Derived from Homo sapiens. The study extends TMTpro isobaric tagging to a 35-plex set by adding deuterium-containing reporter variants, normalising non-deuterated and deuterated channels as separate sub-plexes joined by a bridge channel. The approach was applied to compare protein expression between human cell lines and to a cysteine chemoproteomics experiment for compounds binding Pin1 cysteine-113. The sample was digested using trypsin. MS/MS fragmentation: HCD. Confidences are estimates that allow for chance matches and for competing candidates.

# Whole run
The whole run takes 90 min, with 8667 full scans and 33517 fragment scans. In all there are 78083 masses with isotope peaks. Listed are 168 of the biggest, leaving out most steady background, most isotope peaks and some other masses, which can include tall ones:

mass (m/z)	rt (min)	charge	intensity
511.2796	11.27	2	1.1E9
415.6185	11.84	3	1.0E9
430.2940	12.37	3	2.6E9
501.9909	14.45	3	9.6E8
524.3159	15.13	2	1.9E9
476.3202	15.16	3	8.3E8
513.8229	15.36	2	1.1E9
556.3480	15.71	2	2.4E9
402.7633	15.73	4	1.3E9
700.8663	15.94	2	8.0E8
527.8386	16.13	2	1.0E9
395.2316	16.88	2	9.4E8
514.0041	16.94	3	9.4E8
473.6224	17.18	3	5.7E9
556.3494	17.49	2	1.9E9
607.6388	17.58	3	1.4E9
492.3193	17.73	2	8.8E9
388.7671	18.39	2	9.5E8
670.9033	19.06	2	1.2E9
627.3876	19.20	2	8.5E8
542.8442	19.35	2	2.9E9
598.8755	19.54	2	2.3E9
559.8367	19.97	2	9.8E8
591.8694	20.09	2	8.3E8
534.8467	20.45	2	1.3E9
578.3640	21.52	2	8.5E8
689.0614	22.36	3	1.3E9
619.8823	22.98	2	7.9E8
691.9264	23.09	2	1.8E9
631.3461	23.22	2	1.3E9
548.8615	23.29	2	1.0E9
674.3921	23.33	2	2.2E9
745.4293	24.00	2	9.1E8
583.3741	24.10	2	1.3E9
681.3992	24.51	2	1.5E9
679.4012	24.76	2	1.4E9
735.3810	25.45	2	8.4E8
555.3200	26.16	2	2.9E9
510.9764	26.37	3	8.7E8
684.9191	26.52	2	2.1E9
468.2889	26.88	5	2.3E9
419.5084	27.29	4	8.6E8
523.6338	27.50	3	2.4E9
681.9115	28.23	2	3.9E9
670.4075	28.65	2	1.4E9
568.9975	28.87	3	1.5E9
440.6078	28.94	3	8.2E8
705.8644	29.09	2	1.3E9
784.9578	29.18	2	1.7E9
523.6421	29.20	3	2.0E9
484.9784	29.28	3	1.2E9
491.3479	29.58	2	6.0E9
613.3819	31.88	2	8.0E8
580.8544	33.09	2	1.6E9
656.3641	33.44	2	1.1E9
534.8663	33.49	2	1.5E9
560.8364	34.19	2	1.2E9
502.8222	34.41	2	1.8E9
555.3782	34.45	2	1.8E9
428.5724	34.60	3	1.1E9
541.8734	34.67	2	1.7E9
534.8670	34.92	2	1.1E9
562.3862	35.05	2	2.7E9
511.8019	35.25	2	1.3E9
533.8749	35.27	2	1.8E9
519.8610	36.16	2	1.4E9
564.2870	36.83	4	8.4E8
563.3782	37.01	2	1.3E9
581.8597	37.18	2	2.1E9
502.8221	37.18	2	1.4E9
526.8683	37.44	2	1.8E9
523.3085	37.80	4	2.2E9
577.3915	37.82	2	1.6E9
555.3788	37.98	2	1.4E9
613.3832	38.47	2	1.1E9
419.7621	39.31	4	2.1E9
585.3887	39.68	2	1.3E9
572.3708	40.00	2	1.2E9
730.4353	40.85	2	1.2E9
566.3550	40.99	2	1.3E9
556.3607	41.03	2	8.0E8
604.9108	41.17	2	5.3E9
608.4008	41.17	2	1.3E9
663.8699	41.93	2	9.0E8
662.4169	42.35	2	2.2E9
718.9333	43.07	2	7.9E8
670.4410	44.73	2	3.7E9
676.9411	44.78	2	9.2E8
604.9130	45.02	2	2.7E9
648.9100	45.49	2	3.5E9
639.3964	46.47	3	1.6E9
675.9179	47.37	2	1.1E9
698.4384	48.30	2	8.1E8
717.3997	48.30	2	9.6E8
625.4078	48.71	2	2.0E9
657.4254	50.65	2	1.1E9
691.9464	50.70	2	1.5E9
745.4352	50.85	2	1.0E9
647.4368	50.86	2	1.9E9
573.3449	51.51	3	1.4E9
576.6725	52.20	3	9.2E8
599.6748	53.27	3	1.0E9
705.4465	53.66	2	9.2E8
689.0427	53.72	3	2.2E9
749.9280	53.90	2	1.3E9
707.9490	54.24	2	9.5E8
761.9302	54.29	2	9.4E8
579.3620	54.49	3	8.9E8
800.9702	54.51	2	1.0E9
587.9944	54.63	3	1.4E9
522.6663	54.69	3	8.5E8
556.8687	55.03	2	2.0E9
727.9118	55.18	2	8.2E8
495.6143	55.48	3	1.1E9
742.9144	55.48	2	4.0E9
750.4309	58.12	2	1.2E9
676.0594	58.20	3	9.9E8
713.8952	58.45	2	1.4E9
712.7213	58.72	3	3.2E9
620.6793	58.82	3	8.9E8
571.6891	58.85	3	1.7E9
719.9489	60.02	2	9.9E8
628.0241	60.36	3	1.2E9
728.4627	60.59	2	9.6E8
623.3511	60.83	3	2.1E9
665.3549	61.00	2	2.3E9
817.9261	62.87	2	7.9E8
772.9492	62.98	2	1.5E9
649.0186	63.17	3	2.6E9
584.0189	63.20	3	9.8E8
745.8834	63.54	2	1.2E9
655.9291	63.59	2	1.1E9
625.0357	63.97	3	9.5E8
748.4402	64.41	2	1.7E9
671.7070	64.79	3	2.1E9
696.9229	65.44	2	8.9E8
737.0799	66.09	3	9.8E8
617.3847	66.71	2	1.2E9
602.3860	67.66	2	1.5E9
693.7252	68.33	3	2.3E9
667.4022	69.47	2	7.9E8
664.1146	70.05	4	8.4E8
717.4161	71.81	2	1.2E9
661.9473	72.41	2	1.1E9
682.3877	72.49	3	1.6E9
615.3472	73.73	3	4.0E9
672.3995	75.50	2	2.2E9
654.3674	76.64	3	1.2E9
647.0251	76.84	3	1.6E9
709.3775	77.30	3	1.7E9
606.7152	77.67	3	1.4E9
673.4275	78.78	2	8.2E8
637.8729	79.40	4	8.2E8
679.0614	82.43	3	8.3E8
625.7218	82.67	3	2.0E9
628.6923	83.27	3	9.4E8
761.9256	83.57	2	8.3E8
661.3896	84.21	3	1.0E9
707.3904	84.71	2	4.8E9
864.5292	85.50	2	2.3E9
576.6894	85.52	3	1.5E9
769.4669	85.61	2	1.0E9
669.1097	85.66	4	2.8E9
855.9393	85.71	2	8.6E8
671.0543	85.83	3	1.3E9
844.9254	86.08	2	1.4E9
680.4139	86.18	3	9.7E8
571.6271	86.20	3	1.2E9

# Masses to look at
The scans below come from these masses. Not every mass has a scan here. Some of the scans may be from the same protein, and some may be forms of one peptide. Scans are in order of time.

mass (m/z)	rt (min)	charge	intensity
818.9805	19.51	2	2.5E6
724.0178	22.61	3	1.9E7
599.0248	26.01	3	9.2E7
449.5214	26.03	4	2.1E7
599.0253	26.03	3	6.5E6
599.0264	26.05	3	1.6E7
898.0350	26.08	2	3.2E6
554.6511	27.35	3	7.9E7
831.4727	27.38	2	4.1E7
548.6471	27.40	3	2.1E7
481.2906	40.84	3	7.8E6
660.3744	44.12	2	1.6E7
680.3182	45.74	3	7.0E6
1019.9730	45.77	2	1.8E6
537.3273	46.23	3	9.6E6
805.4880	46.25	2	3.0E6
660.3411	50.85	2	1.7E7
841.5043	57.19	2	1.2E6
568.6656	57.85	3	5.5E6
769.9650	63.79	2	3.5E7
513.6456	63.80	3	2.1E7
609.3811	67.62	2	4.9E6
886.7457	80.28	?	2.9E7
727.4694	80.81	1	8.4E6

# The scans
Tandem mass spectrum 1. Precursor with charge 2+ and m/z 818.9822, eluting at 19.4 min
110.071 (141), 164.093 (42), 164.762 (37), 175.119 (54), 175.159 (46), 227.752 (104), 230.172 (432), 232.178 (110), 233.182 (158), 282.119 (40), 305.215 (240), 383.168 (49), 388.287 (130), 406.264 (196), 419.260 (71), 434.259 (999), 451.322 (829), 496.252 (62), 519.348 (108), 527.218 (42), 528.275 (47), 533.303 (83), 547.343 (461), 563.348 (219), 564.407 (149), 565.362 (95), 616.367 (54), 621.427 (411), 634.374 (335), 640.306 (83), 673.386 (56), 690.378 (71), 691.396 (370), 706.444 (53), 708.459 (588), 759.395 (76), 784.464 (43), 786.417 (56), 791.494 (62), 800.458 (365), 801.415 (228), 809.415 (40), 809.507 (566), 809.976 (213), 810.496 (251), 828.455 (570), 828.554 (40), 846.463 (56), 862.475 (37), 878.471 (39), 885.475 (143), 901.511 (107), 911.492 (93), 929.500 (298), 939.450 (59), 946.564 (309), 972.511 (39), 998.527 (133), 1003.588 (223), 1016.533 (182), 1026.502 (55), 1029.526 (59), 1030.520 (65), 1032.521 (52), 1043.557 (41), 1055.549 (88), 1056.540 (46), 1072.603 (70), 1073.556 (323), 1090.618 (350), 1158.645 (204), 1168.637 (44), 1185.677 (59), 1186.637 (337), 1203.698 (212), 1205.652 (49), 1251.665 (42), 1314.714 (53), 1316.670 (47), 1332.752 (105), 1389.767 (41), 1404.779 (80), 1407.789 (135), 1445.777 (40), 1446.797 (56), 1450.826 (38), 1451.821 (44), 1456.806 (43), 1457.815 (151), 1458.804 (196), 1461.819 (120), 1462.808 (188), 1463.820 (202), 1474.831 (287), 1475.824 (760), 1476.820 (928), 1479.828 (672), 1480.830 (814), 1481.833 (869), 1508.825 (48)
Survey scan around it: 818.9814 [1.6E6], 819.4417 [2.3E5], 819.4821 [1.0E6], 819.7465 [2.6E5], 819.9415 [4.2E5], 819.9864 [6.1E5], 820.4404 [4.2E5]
Interpretation: [+304.2071]-EISGHTSGIK[+304.2071]
Est. probability: 99%
Could also be: none close
Labelled peaks:
ion	m/z
immonium H	110.071
internal SGH	282.119
whole tag	305.215
internal SGHT	383.168
a1	406.264
b1	434.259
y1	451.322
a2	519.348
b8-18^2	528.275
b2	547.343
y2	564.407
b3-18	616.367
y3	621.427
b3	634.374
b4-18	673.386
b4	691.396
y4	708.459
y5-18	791.494
a5	800.458
y5	809.507
precursor-18^2	809.976
b5	828.455
a6	901.511
b6-18	911.492
b6	929.500
y6	946.564
b7-18	998.527
y7	1003.588
b7	1016.533
b8-18	1055.549
y8-18	1072.603
b8	1073.556
y8	1090.618
a9	1158.645
b9-18	1168.637
b9	1186.637
y9	1203.698

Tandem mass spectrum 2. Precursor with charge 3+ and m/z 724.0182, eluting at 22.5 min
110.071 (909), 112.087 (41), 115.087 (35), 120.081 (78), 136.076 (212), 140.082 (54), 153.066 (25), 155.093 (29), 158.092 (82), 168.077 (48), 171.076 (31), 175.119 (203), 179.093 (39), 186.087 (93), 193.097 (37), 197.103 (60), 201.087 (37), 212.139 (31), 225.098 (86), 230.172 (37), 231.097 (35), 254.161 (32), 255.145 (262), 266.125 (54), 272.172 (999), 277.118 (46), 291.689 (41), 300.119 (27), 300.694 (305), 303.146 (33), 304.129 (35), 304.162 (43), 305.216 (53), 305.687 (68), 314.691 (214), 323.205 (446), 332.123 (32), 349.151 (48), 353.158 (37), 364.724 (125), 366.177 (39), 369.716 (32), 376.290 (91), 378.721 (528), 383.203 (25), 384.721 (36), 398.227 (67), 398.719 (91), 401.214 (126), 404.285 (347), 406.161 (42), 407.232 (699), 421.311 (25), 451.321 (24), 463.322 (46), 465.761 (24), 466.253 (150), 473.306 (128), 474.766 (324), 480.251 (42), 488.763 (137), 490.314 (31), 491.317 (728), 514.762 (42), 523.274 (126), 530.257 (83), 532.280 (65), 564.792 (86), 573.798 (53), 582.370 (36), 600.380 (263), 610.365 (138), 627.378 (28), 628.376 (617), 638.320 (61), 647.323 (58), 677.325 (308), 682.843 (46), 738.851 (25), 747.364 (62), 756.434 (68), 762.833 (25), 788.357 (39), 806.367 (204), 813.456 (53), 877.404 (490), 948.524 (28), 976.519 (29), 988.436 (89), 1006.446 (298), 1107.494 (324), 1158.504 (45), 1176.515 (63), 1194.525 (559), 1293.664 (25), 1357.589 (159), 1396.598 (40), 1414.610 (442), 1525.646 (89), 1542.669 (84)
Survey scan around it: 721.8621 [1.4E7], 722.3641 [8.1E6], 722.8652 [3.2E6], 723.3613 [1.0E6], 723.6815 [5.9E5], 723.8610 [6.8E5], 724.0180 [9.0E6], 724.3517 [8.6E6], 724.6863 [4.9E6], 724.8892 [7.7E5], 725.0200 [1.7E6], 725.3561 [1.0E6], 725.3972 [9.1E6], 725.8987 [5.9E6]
Interpretation: [+304.2071]-VSHQGYSTEAEFEEPR
Est. probability: 99%
Could also be: none close
Labelled peaks:
ion	m/z
immonium H	110.071
immonium R-17	112.087
immonium F	120.081
immonium Y	136.076
y1-17	158.092
y1	175.119
internal QG	186.087
internal SH-28	197.103
internal EA	201.087
internal SH	225.098
internal TE	231.097
y2-18	254.161
y2-17	255.145
internal HQ	266.125
y2	272.172
internal EF	277.118
whole tag	305.216
b3-18^2	305.687
b3^2	314.691
internal QGY	349.151
internal SHQ	353.158
b4-18^2	369.716
a1	376.290
b4^2	378.721
y3-18	383.203
b5-18^2	398.227
b5-17^2	398.719
y3	401.214
b1	404.285
internal EFE	406.161
b5^2	407.232
a2	463.322
b2-18	473.306
b6-17^2	480.251
b6^2	488.763
b2	491.317
b7-18^2	523.274
y4	530.257
b7^2	532.280
b8-18^2	573.798
a3	600.380
b3-18	610.365
b3	628.376
b9-18^2	638.320
b9^2	647.323
y5	677.325
b10^2	682.843
b11-17^2	738.851
b11^2	747.364
b4	756.434
y13-18^2	762.833
y6-18	788.357
y6	806.367
b5	813.456
y7	877.404
a6	948.524
b6	976.519
y8-18	988.436
y8	1006.446
y9	1107.494
y10-18	1176.515
y10	1194.525
y11	1357.589
y12-18	1396.598
y12	1414.610
y13-17	1525.646
y13	1542.669

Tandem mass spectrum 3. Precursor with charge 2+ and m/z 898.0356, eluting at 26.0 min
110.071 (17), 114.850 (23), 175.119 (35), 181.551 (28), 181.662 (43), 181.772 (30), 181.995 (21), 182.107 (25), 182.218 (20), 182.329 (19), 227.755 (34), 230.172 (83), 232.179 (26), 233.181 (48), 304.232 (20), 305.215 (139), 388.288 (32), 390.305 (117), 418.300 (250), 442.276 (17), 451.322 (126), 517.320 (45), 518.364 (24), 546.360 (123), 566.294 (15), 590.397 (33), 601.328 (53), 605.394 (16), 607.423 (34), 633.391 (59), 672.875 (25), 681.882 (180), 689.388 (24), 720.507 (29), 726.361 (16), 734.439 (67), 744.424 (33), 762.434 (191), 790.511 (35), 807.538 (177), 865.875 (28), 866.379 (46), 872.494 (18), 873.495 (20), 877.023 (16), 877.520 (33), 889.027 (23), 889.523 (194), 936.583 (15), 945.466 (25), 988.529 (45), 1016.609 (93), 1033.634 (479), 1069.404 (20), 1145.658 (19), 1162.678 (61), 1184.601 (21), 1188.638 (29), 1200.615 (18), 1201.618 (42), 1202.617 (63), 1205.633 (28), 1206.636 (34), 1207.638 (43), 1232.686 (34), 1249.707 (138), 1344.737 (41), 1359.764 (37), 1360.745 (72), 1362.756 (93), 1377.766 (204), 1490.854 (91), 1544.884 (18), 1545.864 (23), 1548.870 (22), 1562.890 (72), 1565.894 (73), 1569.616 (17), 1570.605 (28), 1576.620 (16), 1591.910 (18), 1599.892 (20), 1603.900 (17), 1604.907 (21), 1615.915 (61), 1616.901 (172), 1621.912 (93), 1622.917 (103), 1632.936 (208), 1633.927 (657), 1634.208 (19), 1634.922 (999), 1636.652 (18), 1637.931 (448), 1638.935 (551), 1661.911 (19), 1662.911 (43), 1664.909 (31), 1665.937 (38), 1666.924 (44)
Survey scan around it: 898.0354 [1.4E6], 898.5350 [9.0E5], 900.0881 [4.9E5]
Interpretation: [+304.2071]-LQSEPESIRK[+304.2071]
Est. probability: 99%
Could also be: none close
Labelled peaks:
ion	m/z
whole tag	305.215
a1	390.305
b1	418.300
y1	451.322
y6^2	517.320
a2	518.364
b2	546.360
y2-17	590.397
a3	605.394
y2	607.423
b3	633.391
b9^2	672.875
y9^2	689.388
y3	720.507
a4	734.439
b4-18	744.424
b4	762.434
y4-17	790.511
y4	807.538
precursor-18^2	889.027
precursor-17^2	889.523
y5	936.583
b6	988.529
y6-17	1016.609
y6	1033.634
y7-17	1145.658
y7	1162.678
b8	1188.638
y8-17	1232.686
y8	1249.707
b9	1344.737
y9-18	1359.764
y9-17	1360.745
y9	1377.766

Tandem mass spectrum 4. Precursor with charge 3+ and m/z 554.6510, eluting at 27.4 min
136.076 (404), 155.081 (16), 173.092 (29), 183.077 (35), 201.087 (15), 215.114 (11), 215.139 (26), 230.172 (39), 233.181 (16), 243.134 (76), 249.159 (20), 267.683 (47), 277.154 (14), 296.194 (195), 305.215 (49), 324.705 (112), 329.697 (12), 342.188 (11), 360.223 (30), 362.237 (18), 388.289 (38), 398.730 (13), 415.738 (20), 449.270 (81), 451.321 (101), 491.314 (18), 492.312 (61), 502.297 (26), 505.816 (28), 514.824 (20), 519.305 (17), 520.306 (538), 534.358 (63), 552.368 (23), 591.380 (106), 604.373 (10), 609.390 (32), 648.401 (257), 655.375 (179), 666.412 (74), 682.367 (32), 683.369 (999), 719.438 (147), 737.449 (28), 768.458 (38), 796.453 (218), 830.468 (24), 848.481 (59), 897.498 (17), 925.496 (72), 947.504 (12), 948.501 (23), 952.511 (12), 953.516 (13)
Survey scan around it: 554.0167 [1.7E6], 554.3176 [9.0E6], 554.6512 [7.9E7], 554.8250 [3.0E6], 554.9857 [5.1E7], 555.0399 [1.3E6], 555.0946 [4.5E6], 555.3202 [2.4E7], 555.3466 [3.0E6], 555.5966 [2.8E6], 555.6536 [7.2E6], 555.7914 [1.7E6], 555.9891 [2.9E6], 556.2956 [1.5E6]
Interpretation: [+304.2071]-GSAYLEAGGTK[+304.2071]
Est. probability: 99%
Could also be: none close
Labelled peaks:
ion	m/z
immonium Y	136.076
internal EA-28	173.092
internal EA-18	183.077
internal EA	201.087
internal LE-28	215.139
internal LE	243.134
internal YL-28	249.159
y2-18^2	267.683
internal YL	277.154
y3-18^2	296.194
whole tag	305.215
y4-18^2	324.705
y5-18^2	360.223
b1	362.237
b2	449.270
y1	451.321
a3	492.312
b3-18	502.297
b3	520.306
y2-18	534.358
y2	552.368
y3-18	591.380
y3	609.390
y4-18	648.401
a4	655.375
y4	666.412
b4	683.369
y5-18	719.438
y5	737.449
a5	768.458
b5	796.453
y6-18	848.481
a6	897.498
b6	925.496

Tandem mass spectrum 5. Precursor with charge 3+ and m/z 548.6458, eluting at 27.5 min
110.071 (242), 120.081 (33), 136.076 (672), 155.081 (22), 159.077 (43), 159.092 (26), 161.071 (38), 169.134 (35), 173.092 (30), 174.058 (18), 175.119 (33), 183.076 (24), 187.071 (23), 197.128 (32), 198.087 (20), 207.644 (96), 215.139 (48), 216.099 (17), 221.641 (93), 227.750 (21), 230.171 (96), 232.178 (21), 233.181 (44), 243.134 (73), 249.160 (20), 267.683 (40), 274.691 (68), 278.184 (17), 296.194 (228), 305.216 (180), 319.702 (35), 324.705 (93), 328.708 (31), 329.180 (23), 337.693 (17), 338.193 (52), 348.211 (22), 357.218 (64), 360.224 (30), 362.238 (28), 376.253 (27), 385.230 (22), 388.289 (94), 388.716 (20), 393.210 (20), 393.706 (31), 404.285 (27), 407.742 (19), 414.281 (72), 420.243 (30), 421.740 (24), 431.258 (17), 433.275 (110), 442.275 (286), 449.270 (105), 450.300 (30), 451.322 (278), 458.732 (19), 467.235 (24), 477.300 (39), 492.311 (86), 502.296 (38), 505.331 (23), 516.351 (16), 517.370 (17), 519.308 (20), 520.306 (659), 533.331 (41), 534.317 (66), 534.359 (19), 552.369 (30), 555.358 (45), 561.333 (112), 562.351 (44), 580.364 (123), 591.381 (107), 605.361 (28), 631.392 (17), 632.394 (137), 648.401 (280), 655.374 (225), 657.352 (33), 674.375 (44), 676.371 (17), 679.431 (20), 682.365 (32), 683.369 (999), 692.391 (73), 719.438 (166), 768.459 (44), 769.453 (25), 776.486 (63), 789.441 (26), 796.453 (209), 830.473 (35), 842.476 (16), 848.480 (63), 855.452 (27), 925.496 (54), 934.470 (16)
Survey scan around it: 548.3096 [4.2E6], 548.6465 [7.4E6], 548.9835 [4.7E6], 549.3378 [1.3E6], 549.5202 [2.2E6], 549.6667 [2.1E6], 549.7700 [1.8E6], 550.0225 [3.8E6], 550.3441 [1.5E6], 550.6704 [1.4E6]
Against scan 4, this peptide measures about 18.02 Da lighter. The peaks in common include scan 4's b1, b2, b3, b4, b5, b6 and y1. Moved by the same mass: scan 4's y2 to 534.359, y3 to 591.381, y4 to 648.401, y5 to 719.438.
Interpretation: [+304.2071]-GSAYLEAGGT[-18.0106]K[+304.2071]
Est. probability: 90%
Could also be: none close
Labelled peaks:
ion	m/z
immonium Y	136.076
internal SA	159.077
internal GGT[-18.0106]	198.087
internal LE-28	215.139
internal LE	243.134
y2^2	267.683
y3^2	296.194
whole tag	305.216
y4^2	324.705
y5^2	360.224
b1	362.238
b2-18	431.258
b2	449.270
y1	451.322
a3	492.311
b3-18	502.296
y2-18	516.351
b3	520.306
y2	534.359
y3	591.381
y4	648.401
a4	655.374
b4	683.369
y5	719.438
a5	768.459
b5	796.453
y6-18	830.473
y6	848.480
b6	925.496

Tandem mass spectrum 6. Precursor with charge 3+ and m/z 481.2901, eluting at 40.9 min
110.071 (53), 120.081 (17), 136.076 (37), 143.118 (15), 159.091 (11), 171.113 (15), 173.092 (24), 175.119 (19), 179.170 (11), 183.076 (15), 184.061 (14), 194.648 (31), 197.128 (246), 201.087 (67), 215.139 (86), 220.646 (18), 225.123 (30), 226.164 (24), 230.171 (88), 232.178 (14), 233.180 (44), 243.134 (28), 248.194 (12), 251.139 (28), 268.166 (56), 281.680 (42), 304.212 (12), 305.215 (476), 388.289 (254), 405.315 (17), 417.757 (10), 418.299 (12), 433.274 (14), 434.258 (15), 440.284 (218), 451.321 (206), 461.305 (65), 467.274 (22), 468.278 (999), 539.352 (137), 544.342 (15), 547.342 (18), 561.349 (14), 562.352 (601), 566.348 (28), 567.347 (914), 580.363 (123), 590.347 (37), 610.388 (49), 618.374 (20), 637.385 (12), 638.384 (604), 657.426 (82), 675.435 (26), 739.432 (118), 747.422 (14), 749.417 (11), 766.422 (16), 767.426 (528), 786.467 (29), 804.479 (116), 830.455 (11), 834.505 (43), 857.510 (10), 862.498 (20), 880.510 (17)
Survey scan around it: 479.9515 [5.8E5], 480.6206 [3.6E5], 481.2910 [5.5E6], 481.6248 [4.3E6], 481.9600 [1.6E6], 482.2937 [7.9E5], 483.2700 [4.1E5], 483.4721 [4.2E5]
Interpretation: [+304.2071]-YVAEIE[-18.0106]K[+304.2071]
Est. probability: 90%
Could also be: none close
Labelled peaks:
ion	m/z
immonium Y	136.076
internal VA-28	143.118
internal VA	171.113
internal AE-28	173.092
internal AE-18	183.076
internal IE[-18.0106]-28	197.128
internal AE	201.087
internal EI-28	215.139
internal IE[-18.0106]	225.123
y1^2	226.164
internal EI	243.134
y2^2	281.680
whole tag	305.215
a1	440.284
y1	451.321
b1	468.278
a2	539.352
y2-18	544.342
y2	562.352
b2	567.347
a3	610.388
b3	638.384
y3-18	657.426
y3	675.435
a4	739.432
b4-18	749.417
b4	767.426
y4-18	786.467
y4	804.479
y5-18	857.510
b5-18	862.498
b5	880.510

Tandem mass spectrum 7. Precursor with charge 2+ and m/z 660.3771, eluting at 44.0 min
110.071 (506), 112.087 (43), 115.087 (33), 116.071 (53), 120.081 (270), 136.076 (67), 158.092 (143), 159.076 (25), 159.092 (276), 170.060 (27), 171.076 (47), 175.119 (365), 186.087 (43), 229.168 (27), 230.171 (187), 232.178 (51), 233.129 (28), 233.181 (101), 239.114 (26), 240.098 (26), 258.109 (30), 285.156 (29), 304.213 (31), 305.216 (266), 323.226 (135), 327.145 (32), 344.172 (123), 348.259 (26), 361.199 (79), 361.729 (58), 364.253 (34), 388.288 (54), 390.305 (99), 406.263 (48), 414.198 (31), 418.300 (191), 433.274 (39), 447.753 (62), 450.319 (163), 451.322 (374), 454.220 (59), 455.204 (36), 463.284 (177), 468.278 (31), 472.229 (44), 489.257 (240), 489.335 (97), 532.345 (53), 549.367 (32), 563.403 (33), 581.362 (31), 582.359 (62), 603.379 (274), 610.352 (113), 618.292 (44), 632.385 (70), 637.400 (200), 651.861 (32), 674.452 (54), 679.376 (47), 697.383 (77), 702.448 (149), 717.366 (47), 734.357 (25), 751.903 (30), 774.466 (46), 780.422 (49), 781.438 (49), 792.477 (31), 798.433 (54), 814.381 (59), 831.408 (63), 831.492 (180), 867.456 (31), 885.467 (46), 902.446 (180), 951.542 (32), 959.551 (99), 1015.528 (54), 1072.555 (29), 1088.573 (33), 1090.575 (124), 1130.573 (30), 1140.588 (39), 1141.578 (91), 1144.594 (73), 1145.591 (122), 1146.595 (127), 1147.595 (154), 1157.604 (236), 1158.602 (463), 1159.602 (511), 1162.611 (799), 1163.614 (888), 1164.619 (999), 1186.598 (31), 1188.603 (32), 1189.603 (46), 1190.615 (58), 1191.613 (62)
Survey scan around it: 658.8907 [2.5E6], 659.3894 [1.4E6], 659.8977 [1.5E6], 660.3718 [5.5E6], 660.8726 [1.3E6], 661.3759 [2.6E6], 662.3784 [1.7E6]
Interpretation: [+304.2071]-LANVEQWR
Est. probability: 99%
Could also be: none close
Labelled peaks:
ion	m/z
immonium R-17	112.087
y1-17	158.092
immonium W	159.092
y1	175.119
internal ANV	285.156
whole tag	305.216
y2-17	344.172
y2	361.199
a1	390.305
internal ANVE	414.198
b1	418.300
y3-17	472.229
y3	489.257
b2	489.335
b3	603.379
y4	618.292
precursor-17^2	651.861
a4	674.452
b4	702.448
y5	717.366
y6-17	814.381
y6	831.408
b5	831.492
y7	902.446
b6	959.551

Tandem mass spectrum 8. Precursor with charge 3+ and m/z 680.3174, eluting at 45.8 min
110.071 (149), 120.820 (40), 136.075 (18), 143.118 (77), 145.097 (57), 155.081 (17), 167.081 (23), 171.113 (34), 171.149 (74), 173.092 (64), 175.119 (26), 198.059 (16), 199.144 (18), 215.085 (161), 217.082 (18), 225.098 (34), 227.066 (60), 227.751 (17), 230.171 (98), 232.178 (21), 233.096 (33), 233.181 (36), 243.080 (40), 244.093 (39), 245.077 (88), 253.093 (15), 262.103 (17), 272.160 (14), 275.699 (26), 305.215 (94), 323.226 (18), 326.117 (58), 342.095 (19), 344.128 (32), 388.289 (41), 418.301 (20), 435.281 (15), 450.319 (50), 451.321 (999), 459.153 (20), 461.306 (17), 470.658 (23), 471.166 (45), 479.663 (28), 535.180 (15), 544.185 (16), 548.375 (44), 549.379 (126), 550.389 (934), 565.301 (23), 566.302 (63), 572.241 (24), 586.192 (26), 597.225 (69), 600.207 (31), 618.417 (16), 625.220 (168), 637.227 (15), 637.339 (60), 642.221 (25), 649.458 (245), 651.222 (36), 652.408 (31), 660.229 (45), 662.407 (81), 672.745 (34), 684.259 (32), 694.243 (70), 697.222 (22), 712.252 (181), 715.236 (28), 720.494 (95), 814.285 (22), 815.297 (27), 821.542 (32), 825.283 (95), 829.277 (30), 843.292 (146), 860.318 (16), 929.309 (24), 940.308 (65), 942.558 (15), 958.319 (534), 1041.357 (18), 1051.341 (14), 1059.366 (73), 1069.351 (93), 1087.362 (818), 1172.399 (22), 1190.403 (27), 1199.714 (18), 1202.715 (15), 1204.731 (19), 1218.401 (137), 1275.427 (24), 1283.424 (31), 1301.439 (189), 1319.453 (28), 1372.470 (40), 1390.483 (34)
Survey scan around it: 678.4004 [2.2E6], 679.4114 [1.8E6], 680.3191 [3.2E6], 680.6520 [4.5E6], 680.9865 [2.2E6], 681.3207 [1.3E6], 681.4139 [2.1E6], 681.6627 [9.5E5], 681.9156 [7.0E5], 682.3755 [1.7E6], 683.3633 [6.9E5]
Interpretation: [+42.0106]-SDQDHSMDEMTAVVK[+304.2071]
Est. probability: 99%
Could also be: none close
Labelled peaks:
ion	m/z
immonium H	110.071
internal AV-28	143.118
internal TA-28	145.097
internal TA-18	155.081
internal AV	171.113
internal VV-28	171.149
internal TA	173.092
internal VV	199.144
internal MT-18	215.085
a2	217.082
internal HS	225.098
b2-18	227.066
internal MT	233.096
internal DQ	244.093
b2	245.077
internal DH	253.093
internal TAV	272.160
y2^2	275.699
whole tag	305.215
y1	451.321
b8-18^2	470.658
internal DHSM	471.166
b8^2	479.663
b9-18^2	535.180
b9^2	544.185
y2	550.389
a5	597.225
b5	625.220
y3	649.458
b11-18^2	651.222
b11^2	660.229
a6	684.259
b6-18	694.243
b6	712.252
y4	720.494
a7	815.297
y5	821.542
b7-18	825.283
b7	843.292
b8-18	940.308
b8	958.319
a9	1059.366
b9-18	1069.351
b9	1087.362
a10	1190.403
b10	1218.401
b11-18	1301.439
b11	1319.453
b12-18	1372.470
b12	1390.483

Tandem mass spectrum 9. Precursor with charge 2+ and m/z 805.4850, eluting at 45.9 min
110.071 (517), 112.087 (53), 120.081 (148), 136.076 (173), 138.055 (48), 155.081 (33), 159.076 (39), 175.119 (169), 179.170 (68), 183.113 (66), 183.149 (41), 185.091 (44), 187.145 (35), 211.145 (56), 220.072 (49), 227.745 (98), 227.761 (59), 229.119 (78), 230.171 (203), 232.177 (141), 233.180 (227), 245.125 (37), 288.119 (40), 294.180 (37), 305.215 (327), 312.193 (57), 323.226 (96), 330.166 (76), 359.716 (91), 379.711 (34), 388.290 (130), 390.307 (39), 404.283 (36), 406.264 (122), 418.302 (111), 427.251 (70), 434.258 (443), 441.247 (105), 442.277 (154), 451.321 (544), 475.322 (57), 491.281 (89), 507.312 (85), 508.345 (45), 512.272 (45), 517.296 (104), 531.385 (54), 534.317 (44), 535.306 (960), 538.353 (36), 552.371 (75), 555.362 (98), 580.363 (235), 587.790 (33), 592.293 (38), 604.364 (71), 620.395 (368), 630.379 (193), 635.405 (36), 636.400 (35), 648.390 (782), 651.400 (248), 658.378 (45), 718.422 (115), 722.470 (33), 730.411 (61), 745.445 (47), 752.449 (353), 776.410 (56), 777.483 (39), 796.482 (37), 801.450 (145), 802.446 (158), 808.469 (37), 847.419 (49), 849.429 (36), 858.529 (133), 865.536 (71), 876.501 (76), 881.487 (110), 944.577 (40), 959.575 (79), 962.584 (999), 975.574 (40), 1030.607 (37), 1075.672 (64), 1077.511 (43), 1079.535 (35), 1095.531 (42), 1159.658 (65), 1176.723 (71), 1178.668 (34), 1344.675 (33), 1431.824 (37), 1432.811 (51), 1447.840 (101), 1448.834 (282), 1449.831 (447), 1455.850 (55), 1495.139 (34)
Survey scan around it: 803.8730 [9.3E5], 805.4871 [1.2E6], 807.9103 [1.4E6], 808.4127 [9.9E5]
Interpretation: [+304.2071]-ETIPLTAEK[+304.2071]
Est. probability: 99%
Could also be: none close
Labelled peaks:
ion	m/z
internal IP-28	183.149
internal IP	211.145
internal TIP-18	294.180
whole tag	305.215
internal TIP	312.193
a1	406.264
b1	434.258
y1	451.321
a2	507.312
internal PLTAE	512.272
b2-18	517.296
b2	535.306
y2	580.363
a3	620.395
b3-18	630.379
b3	648.390
y3	651.400
b4	745.445
y4	752.449
precursor-18^2	796.482
b5	858.529
y5	865.536
y6-18	944.577
b6	959.575
y6	962.584
b7	1030.607
y7	1075.672
b8	1159.658
y8	1176.723

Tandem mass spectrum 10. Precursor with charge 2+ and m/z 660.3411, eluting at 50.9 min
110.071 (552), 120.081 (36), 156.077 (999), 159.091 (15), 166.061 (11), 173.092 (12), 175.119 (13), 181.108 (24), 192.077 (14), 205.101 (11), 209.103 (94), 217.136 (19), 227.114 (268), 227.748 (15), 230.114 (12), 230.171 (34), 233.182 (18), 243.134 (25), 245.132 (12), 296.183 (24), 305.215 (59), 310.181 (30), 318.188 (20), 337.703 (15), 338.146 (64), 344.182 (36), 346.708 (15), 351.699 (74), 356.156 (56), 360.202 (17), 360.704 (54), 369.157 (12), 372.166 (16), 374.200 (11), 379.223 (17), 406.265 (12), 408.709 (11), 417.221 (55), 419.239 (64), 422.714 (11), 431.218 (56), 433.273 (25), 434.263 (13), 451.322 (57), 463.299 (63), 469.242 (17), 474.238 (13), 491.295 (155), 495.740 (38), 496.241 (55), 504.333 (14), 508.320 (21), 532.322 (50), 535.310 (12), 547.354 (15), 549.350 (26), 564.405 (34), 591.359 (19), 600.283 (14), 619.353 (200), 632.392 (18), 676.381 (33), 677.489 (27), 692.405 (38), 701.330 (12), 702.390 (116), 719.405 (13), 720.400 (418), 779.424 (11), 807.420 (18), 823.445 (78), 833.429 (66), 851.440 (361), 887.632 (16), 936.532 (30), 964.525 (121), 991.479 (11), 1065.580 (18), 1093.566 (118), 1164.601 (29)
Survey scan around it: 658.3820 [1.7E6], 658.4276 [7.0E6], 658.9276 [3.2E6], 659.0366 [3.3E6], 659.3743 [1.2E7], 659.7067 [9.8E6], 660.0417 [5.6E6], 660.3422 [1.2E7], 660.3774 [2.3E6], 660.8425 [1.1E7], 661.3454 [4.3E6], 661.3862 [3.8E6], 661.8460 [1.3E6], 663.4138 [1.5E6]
Interpretation: [+304.2071]-WQTMIEAH
Est. probability: 99%
Could also be: none close
Labelled peaks:
ion	m/z
immonium H	110.071
y1	156.077
immonium W	159.091
y2-18	209.103
internal MI-28	217.136
y2	227.114
internal QT	230.114
internal IE	243.134
internal MI	245.132
whole tag	305.215
y3-18	338.146
y3	356.156
a1	463.299
y4	469.242
internal QTMI	474.238
b1	491.295
a2	591.359
y5	600.283
b2	619.353
a3	692.405
y6	701.330
b3-18	702.390
b3	720.400
a4	823.445
b4-18	833.429
b4	851.440
a5	936.532
b5	964.525
b6	1093.566
b7	1164.601

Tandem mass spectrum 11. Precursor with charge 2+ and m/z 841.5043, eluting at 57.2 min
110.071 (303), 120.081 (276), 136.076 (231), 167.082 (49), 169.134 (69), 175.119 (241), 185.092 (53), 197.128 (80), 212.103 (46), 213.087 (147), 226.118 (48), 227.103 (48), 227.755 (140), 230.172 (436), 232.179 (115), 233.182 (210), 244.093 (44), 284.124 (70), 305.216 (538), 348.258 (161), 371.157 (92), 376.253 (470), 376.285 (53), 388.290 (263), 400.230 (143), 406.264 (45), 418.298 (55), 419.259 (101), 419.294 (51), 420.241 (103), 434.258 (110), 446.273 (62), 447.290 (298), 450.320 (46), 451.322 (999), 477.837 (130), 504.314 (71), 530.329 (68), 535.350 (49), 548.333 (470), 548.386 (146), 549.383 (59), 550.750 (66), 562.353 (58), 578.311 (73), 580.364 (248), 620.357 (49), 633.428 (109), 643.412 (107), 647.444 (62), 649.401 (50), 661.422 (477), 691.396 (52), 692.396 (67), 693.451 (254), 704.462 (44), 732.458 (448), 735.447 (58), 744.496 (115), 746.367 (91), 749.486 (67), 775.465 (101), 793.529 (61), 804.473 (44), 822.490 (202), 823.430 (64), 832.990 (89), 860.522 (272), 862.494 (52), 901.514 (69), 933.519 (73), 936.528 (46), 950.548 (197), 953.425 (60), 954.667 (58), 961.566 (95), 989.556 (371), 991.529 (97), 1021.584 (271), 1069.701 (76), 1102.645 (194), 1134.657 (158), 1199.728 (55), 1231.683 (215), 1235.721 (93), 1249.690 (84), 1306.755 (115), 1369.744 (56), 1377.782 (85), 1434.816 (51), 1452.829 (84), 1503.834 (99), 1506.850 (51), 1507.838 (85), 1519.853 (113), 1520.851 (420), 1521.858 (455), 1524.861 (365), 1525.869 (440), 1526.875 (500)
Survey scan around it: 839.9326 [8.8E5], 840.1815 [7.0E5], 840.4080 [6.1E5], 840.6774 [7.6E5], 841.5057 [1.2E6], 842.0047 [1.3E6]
Interpretation: [+304.2071]-AATLAQELEK[+304.2071]
Est. probability: 99%
Could also be: none close
Labelled peaks:
ion	m/z
whole tag	305.216
a1	348.258
b1	376.253
a2	419.294
b2	447.290
y1	451.322
b3-18	530.329
b3	548.333
y2-18	562.353
y2	580.364
a4	633.428
b4-18	643.412
b4	661.422
y3	693.451
a5	704.462
b5	732.458
y4-18	804.473
y4	822.490
precursor-17^2	832.990
b6	860.522
y5-17	933.519
y5	950.548
a7	961.566
b7	989.556
y6	1021.584
b8	1102.645
y7	1134.657
b9	1231.683
y8	1235.721
y9	1306.755

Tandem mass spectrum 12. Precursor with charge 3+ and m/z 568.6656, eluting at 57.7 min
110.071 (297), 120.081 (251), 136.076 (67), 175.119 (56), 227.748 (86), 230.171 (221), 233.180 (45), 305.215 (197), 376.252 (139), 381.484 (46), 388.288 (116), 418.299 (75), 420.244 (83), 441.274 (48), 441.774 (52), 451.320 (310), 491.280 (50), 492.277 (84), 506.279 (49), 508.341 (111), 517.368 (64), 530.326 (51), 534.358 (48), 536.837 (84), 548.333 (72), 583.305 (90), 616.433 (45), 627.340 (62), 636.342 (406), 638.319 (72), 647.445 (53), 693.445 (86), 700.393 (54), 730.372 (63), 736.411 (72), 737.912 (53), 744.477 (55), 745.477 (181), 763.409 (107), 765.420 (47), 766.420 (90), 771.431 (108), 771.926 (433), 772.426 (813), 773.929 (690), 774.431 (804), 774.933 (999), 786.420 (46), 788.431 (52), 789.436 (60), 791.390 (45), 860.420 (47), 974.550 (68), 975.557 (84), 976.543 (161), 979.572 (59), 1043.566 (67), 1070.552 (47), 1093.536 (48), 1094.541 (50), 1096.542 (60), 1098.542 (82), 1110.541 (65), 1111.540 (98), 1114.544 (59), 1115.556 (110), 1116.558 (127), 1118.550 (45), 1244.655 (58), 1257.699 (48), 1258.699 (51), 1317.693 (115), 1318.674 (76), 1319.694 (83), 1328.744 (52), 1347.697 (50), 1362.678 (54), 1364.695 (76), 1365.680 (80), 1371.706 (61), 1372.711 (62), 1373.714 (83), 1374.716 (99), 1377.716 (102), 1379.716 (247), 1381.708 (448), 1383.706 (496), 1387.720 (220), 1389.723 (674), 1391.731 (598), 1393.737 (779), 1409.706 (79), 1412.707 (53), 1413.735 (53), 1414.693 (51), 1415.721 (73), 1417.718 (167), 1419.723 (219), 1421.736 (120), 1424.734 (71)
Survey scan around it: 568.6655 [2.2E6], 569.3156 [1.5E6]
Interpretation: [+304.2071]-AATLAQELEK[+304.2071] with a sodium ion in place of a proton (+21.982 Da) (unlocalised)
Est. probability: 40%
Could also be: none close
Labelled peaks:
ion	m/z
whole tag	305.215
b1	376.252
y1	451.320
b3-18	530.326
b3	548.333
y3	693.445
y6	1043.566
y8	1257.699
y8 isotope	1258.699
y9	1328.744

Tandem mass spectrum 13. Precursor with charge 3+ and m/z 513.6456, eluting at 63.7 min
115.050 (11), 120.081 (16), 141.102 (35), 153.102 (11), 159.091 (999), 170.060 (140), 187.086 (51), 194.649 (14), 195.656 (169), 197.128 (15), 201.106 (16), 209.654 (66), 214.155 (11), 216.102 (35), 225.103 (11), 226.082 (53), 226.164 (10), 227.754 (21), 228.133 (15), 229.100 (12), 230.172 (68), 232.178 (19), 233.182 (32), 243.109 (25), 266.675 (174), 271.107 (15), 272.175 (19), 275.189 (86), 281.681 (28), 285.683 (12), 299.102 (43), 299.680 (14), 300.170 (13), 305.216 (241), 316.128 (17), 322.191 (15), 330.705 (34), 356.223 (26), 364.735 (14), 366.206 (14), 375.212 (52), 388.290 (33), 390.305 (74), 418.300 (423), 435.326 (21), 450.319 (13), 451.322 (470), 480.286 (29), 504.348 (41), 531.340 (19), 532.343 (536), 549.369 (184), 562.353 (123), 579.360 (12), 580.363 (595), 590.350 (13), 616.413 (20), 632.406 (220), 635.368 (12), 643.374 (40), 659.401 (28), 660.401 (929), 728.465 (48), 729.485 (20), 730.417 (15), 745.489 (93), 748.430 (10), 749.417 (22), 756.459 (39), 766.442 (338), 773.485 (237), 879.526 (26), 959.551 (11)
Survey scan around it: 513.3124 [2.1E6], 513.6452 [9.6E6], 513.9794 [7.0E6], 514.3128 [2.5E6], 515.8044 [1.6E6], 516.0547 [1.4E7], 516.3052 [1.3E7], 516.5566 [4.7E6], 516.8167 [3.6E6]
Interpretation: [+304.2071]-LNQLWEK[+304.2071]
Est. probability: 99%
Could also be: none close
Labelled peaks:
ion	m/z
immonium W	159.091
y1^2	226.164
internal NQ	243.109
internal LW-28	272.175
y2-18^2	281.681
internal LW	300.170
whole tag	305.216
internal WE	316.128
y3-17^2	375.212
a1	390.305
b1	418.300
y1	451.322
a2	504.348
b2	532.343
y2-18	562.353
y2	580.363
a3	632.406
b3-17	643.374
b3	660.401
a4	745.489
y3-18	748.430
y3-17	749.417
b4-17	756.459
y3	766.442
b4	773.485
y4	879.526

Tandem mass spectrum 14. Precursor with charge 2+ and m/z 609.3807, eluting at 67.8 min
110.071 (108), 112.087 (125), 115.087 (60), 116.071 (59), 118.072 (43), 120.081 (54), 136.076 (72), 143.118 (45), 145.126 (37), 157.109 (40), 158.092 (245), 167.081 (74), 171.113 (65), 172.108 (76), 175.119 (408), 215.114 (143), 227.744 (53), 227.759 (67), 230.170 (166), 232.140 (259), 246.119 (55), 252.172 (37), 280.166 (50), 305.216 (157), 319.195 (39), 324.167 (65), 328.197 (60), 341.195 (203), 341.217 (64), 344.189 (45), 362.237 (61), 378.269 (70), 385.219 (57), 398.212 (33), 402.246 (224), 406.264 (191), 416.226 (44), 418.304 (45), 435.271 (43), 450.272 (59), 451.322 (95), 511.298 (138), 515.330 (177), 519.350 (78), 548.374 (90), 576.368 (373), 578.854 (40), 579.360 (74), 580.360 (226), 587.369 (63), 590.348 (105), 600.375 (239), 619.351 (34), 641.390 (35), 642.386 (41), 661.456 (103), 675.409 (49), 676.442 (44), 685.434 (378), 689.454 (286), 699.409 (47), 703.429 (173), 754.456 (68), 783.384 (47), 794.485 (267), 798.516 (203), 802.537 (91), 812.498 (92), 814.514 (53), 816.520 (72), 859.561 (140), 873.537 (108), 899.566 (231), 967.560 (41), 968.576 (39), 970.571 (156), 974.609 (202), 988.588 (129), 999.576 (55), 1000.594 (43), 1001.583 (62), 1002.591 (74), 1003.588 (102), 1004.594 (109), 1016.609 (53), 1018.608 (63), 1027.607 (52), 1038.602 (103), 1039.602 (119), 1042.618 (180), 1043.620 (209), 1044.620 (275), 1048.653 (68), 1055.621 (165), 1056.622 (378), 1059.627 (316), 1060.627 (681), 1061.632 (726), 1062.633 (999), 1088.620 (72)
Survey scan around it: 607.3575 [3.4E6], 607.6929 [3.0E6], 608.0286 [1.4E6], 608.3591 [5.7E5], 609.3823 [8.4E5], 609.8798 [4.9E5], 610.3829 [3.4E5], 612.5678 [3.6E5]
Interpretation: [+304.2071]-TLSPGILGR
Est. probability: 75%
Could also be: [+304.2071]-TLSPIGLGR (20%)
These differ by one swap of neighbours.
Labelled peaks for the first candidate:
ion	m/z
immonium R-17	112.087
y1-18	157.109
y1-17	158.092
y1	175.119
y2-17	215.114
y2	232.140
whole tag	305.216
y3-17	328.197
internal GILG	341.217
a1	378.269
b1	406.264
y5	515.330
b2	519.350
precursor-18^2	600.375
y7	699.409
b4	703.429
y8-18	794.485
y8	812.498
b6	873.537

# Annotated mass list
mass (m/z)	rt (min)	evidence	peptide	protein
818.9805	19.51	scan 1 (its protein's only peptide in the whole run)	[+304.2071]-EISGHTSGIK[+304.2071]	STRAP (rests on one peptide)
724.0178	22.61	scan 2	[+304.2071]-VSHQGYSTEAEFEEPR	LRPAP1
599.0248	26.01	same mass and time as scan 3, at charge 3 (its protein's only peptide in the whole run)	[+304.2071]-LQSEPESIRK[+304.2071]	CLTA (rests on one peptide)
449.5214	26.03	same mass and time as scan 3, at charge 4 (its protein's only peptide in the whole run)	[+304.2071]-LQSEPESIRK[+304.2071]	CLTA (rests on one peptide)
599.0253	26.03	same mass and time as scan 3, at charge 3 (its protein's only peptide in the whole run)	[+304.2071]-LQSEPESIRK[+304.2071]	CLTA (rests on one peptide)
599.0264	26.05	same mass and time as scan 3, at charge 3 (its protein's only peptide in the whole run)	[+304.2071]-LQSEPESIRK[+304.2071]	CLTA (rests on one peptide)
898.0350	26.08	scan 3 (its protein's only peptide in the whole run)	[+304.2071]-LQSEPESIRK[+304.2071]	CLTA (rests on one peptide)
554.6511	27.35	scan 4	[+304.2071]-GSAYLEAGGTK[+304.2071]	EXOSC6
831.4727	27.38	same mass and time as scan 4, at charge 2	[+304.2071]-GSAYLEAGGTK[+304.2071]	EXOSC6
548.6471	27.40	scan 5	[+304.2071]-GSAYLEAGGT[-18.0106]K[+304.2071]	EXOSC6
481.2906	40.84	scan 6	[+304.2071]-YVAEIE[-18.0106]K[+304.2071]	PSMA7
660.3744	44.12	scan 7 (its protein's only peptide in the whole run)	[+304.2071]-LANVEQWR	HIRA (rests on one peptide)
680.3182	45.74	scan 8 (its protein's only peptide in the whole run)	[+42.0106]-SDQDHSMDEMTAVVK[+304.2071]	SP1 (rests on one peptide)
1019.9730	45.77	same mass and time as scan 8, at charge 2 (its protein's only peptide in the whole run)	[+42.0106]-SDQDHSMDEMTAVVK[+304.2071]	SP1 (rests on one peptide)
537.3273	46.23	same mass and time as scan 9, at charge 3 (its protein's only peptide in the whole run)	[+304.2071]-ETIPLTAEK[+304.2071]	CCND1 (rests on one peptide)
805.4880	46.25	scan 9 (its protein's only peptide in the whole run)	[+304.2071]-ETIPLTAEK[+304.2071]	CCND1 (rests on one peptide)
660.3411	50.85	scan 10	[+304.2071]-WQTMIEAH	RPS3A
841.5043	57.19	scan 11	[+304.2071]-AATLAQELEK[+304.2071]	SMC1A
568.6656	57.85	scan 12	[+304.2071]-AATLAQELEK[+304.2071] with a sodium ion in place of a proton (+21.982 Da); the site is not settled (only a guess)	SMC1A, if the peptide is right
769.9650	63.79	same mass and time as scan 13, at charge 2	[+304.2071]-LNQLWEK[+304.2071]	LRPAP1
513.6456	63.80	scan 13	[+304.2071]-LNQLWEK[+304.2071]	LRPAP1
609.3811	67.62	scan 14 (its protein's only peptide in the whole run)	[+304.2071]-TLSPGILGR (uncertain)	DALRD3, if the peptide is right (rests on one peptide)
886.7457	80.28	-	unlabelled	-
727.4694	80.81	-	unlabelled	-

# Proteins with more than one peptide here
- Scans 2 and 13: 2 peptides of Alpha-2-macroglobulin receptor-associated protein (LRPAP1, P30533). These scans cover residues 59-65 and 241-256 of its 357 residues.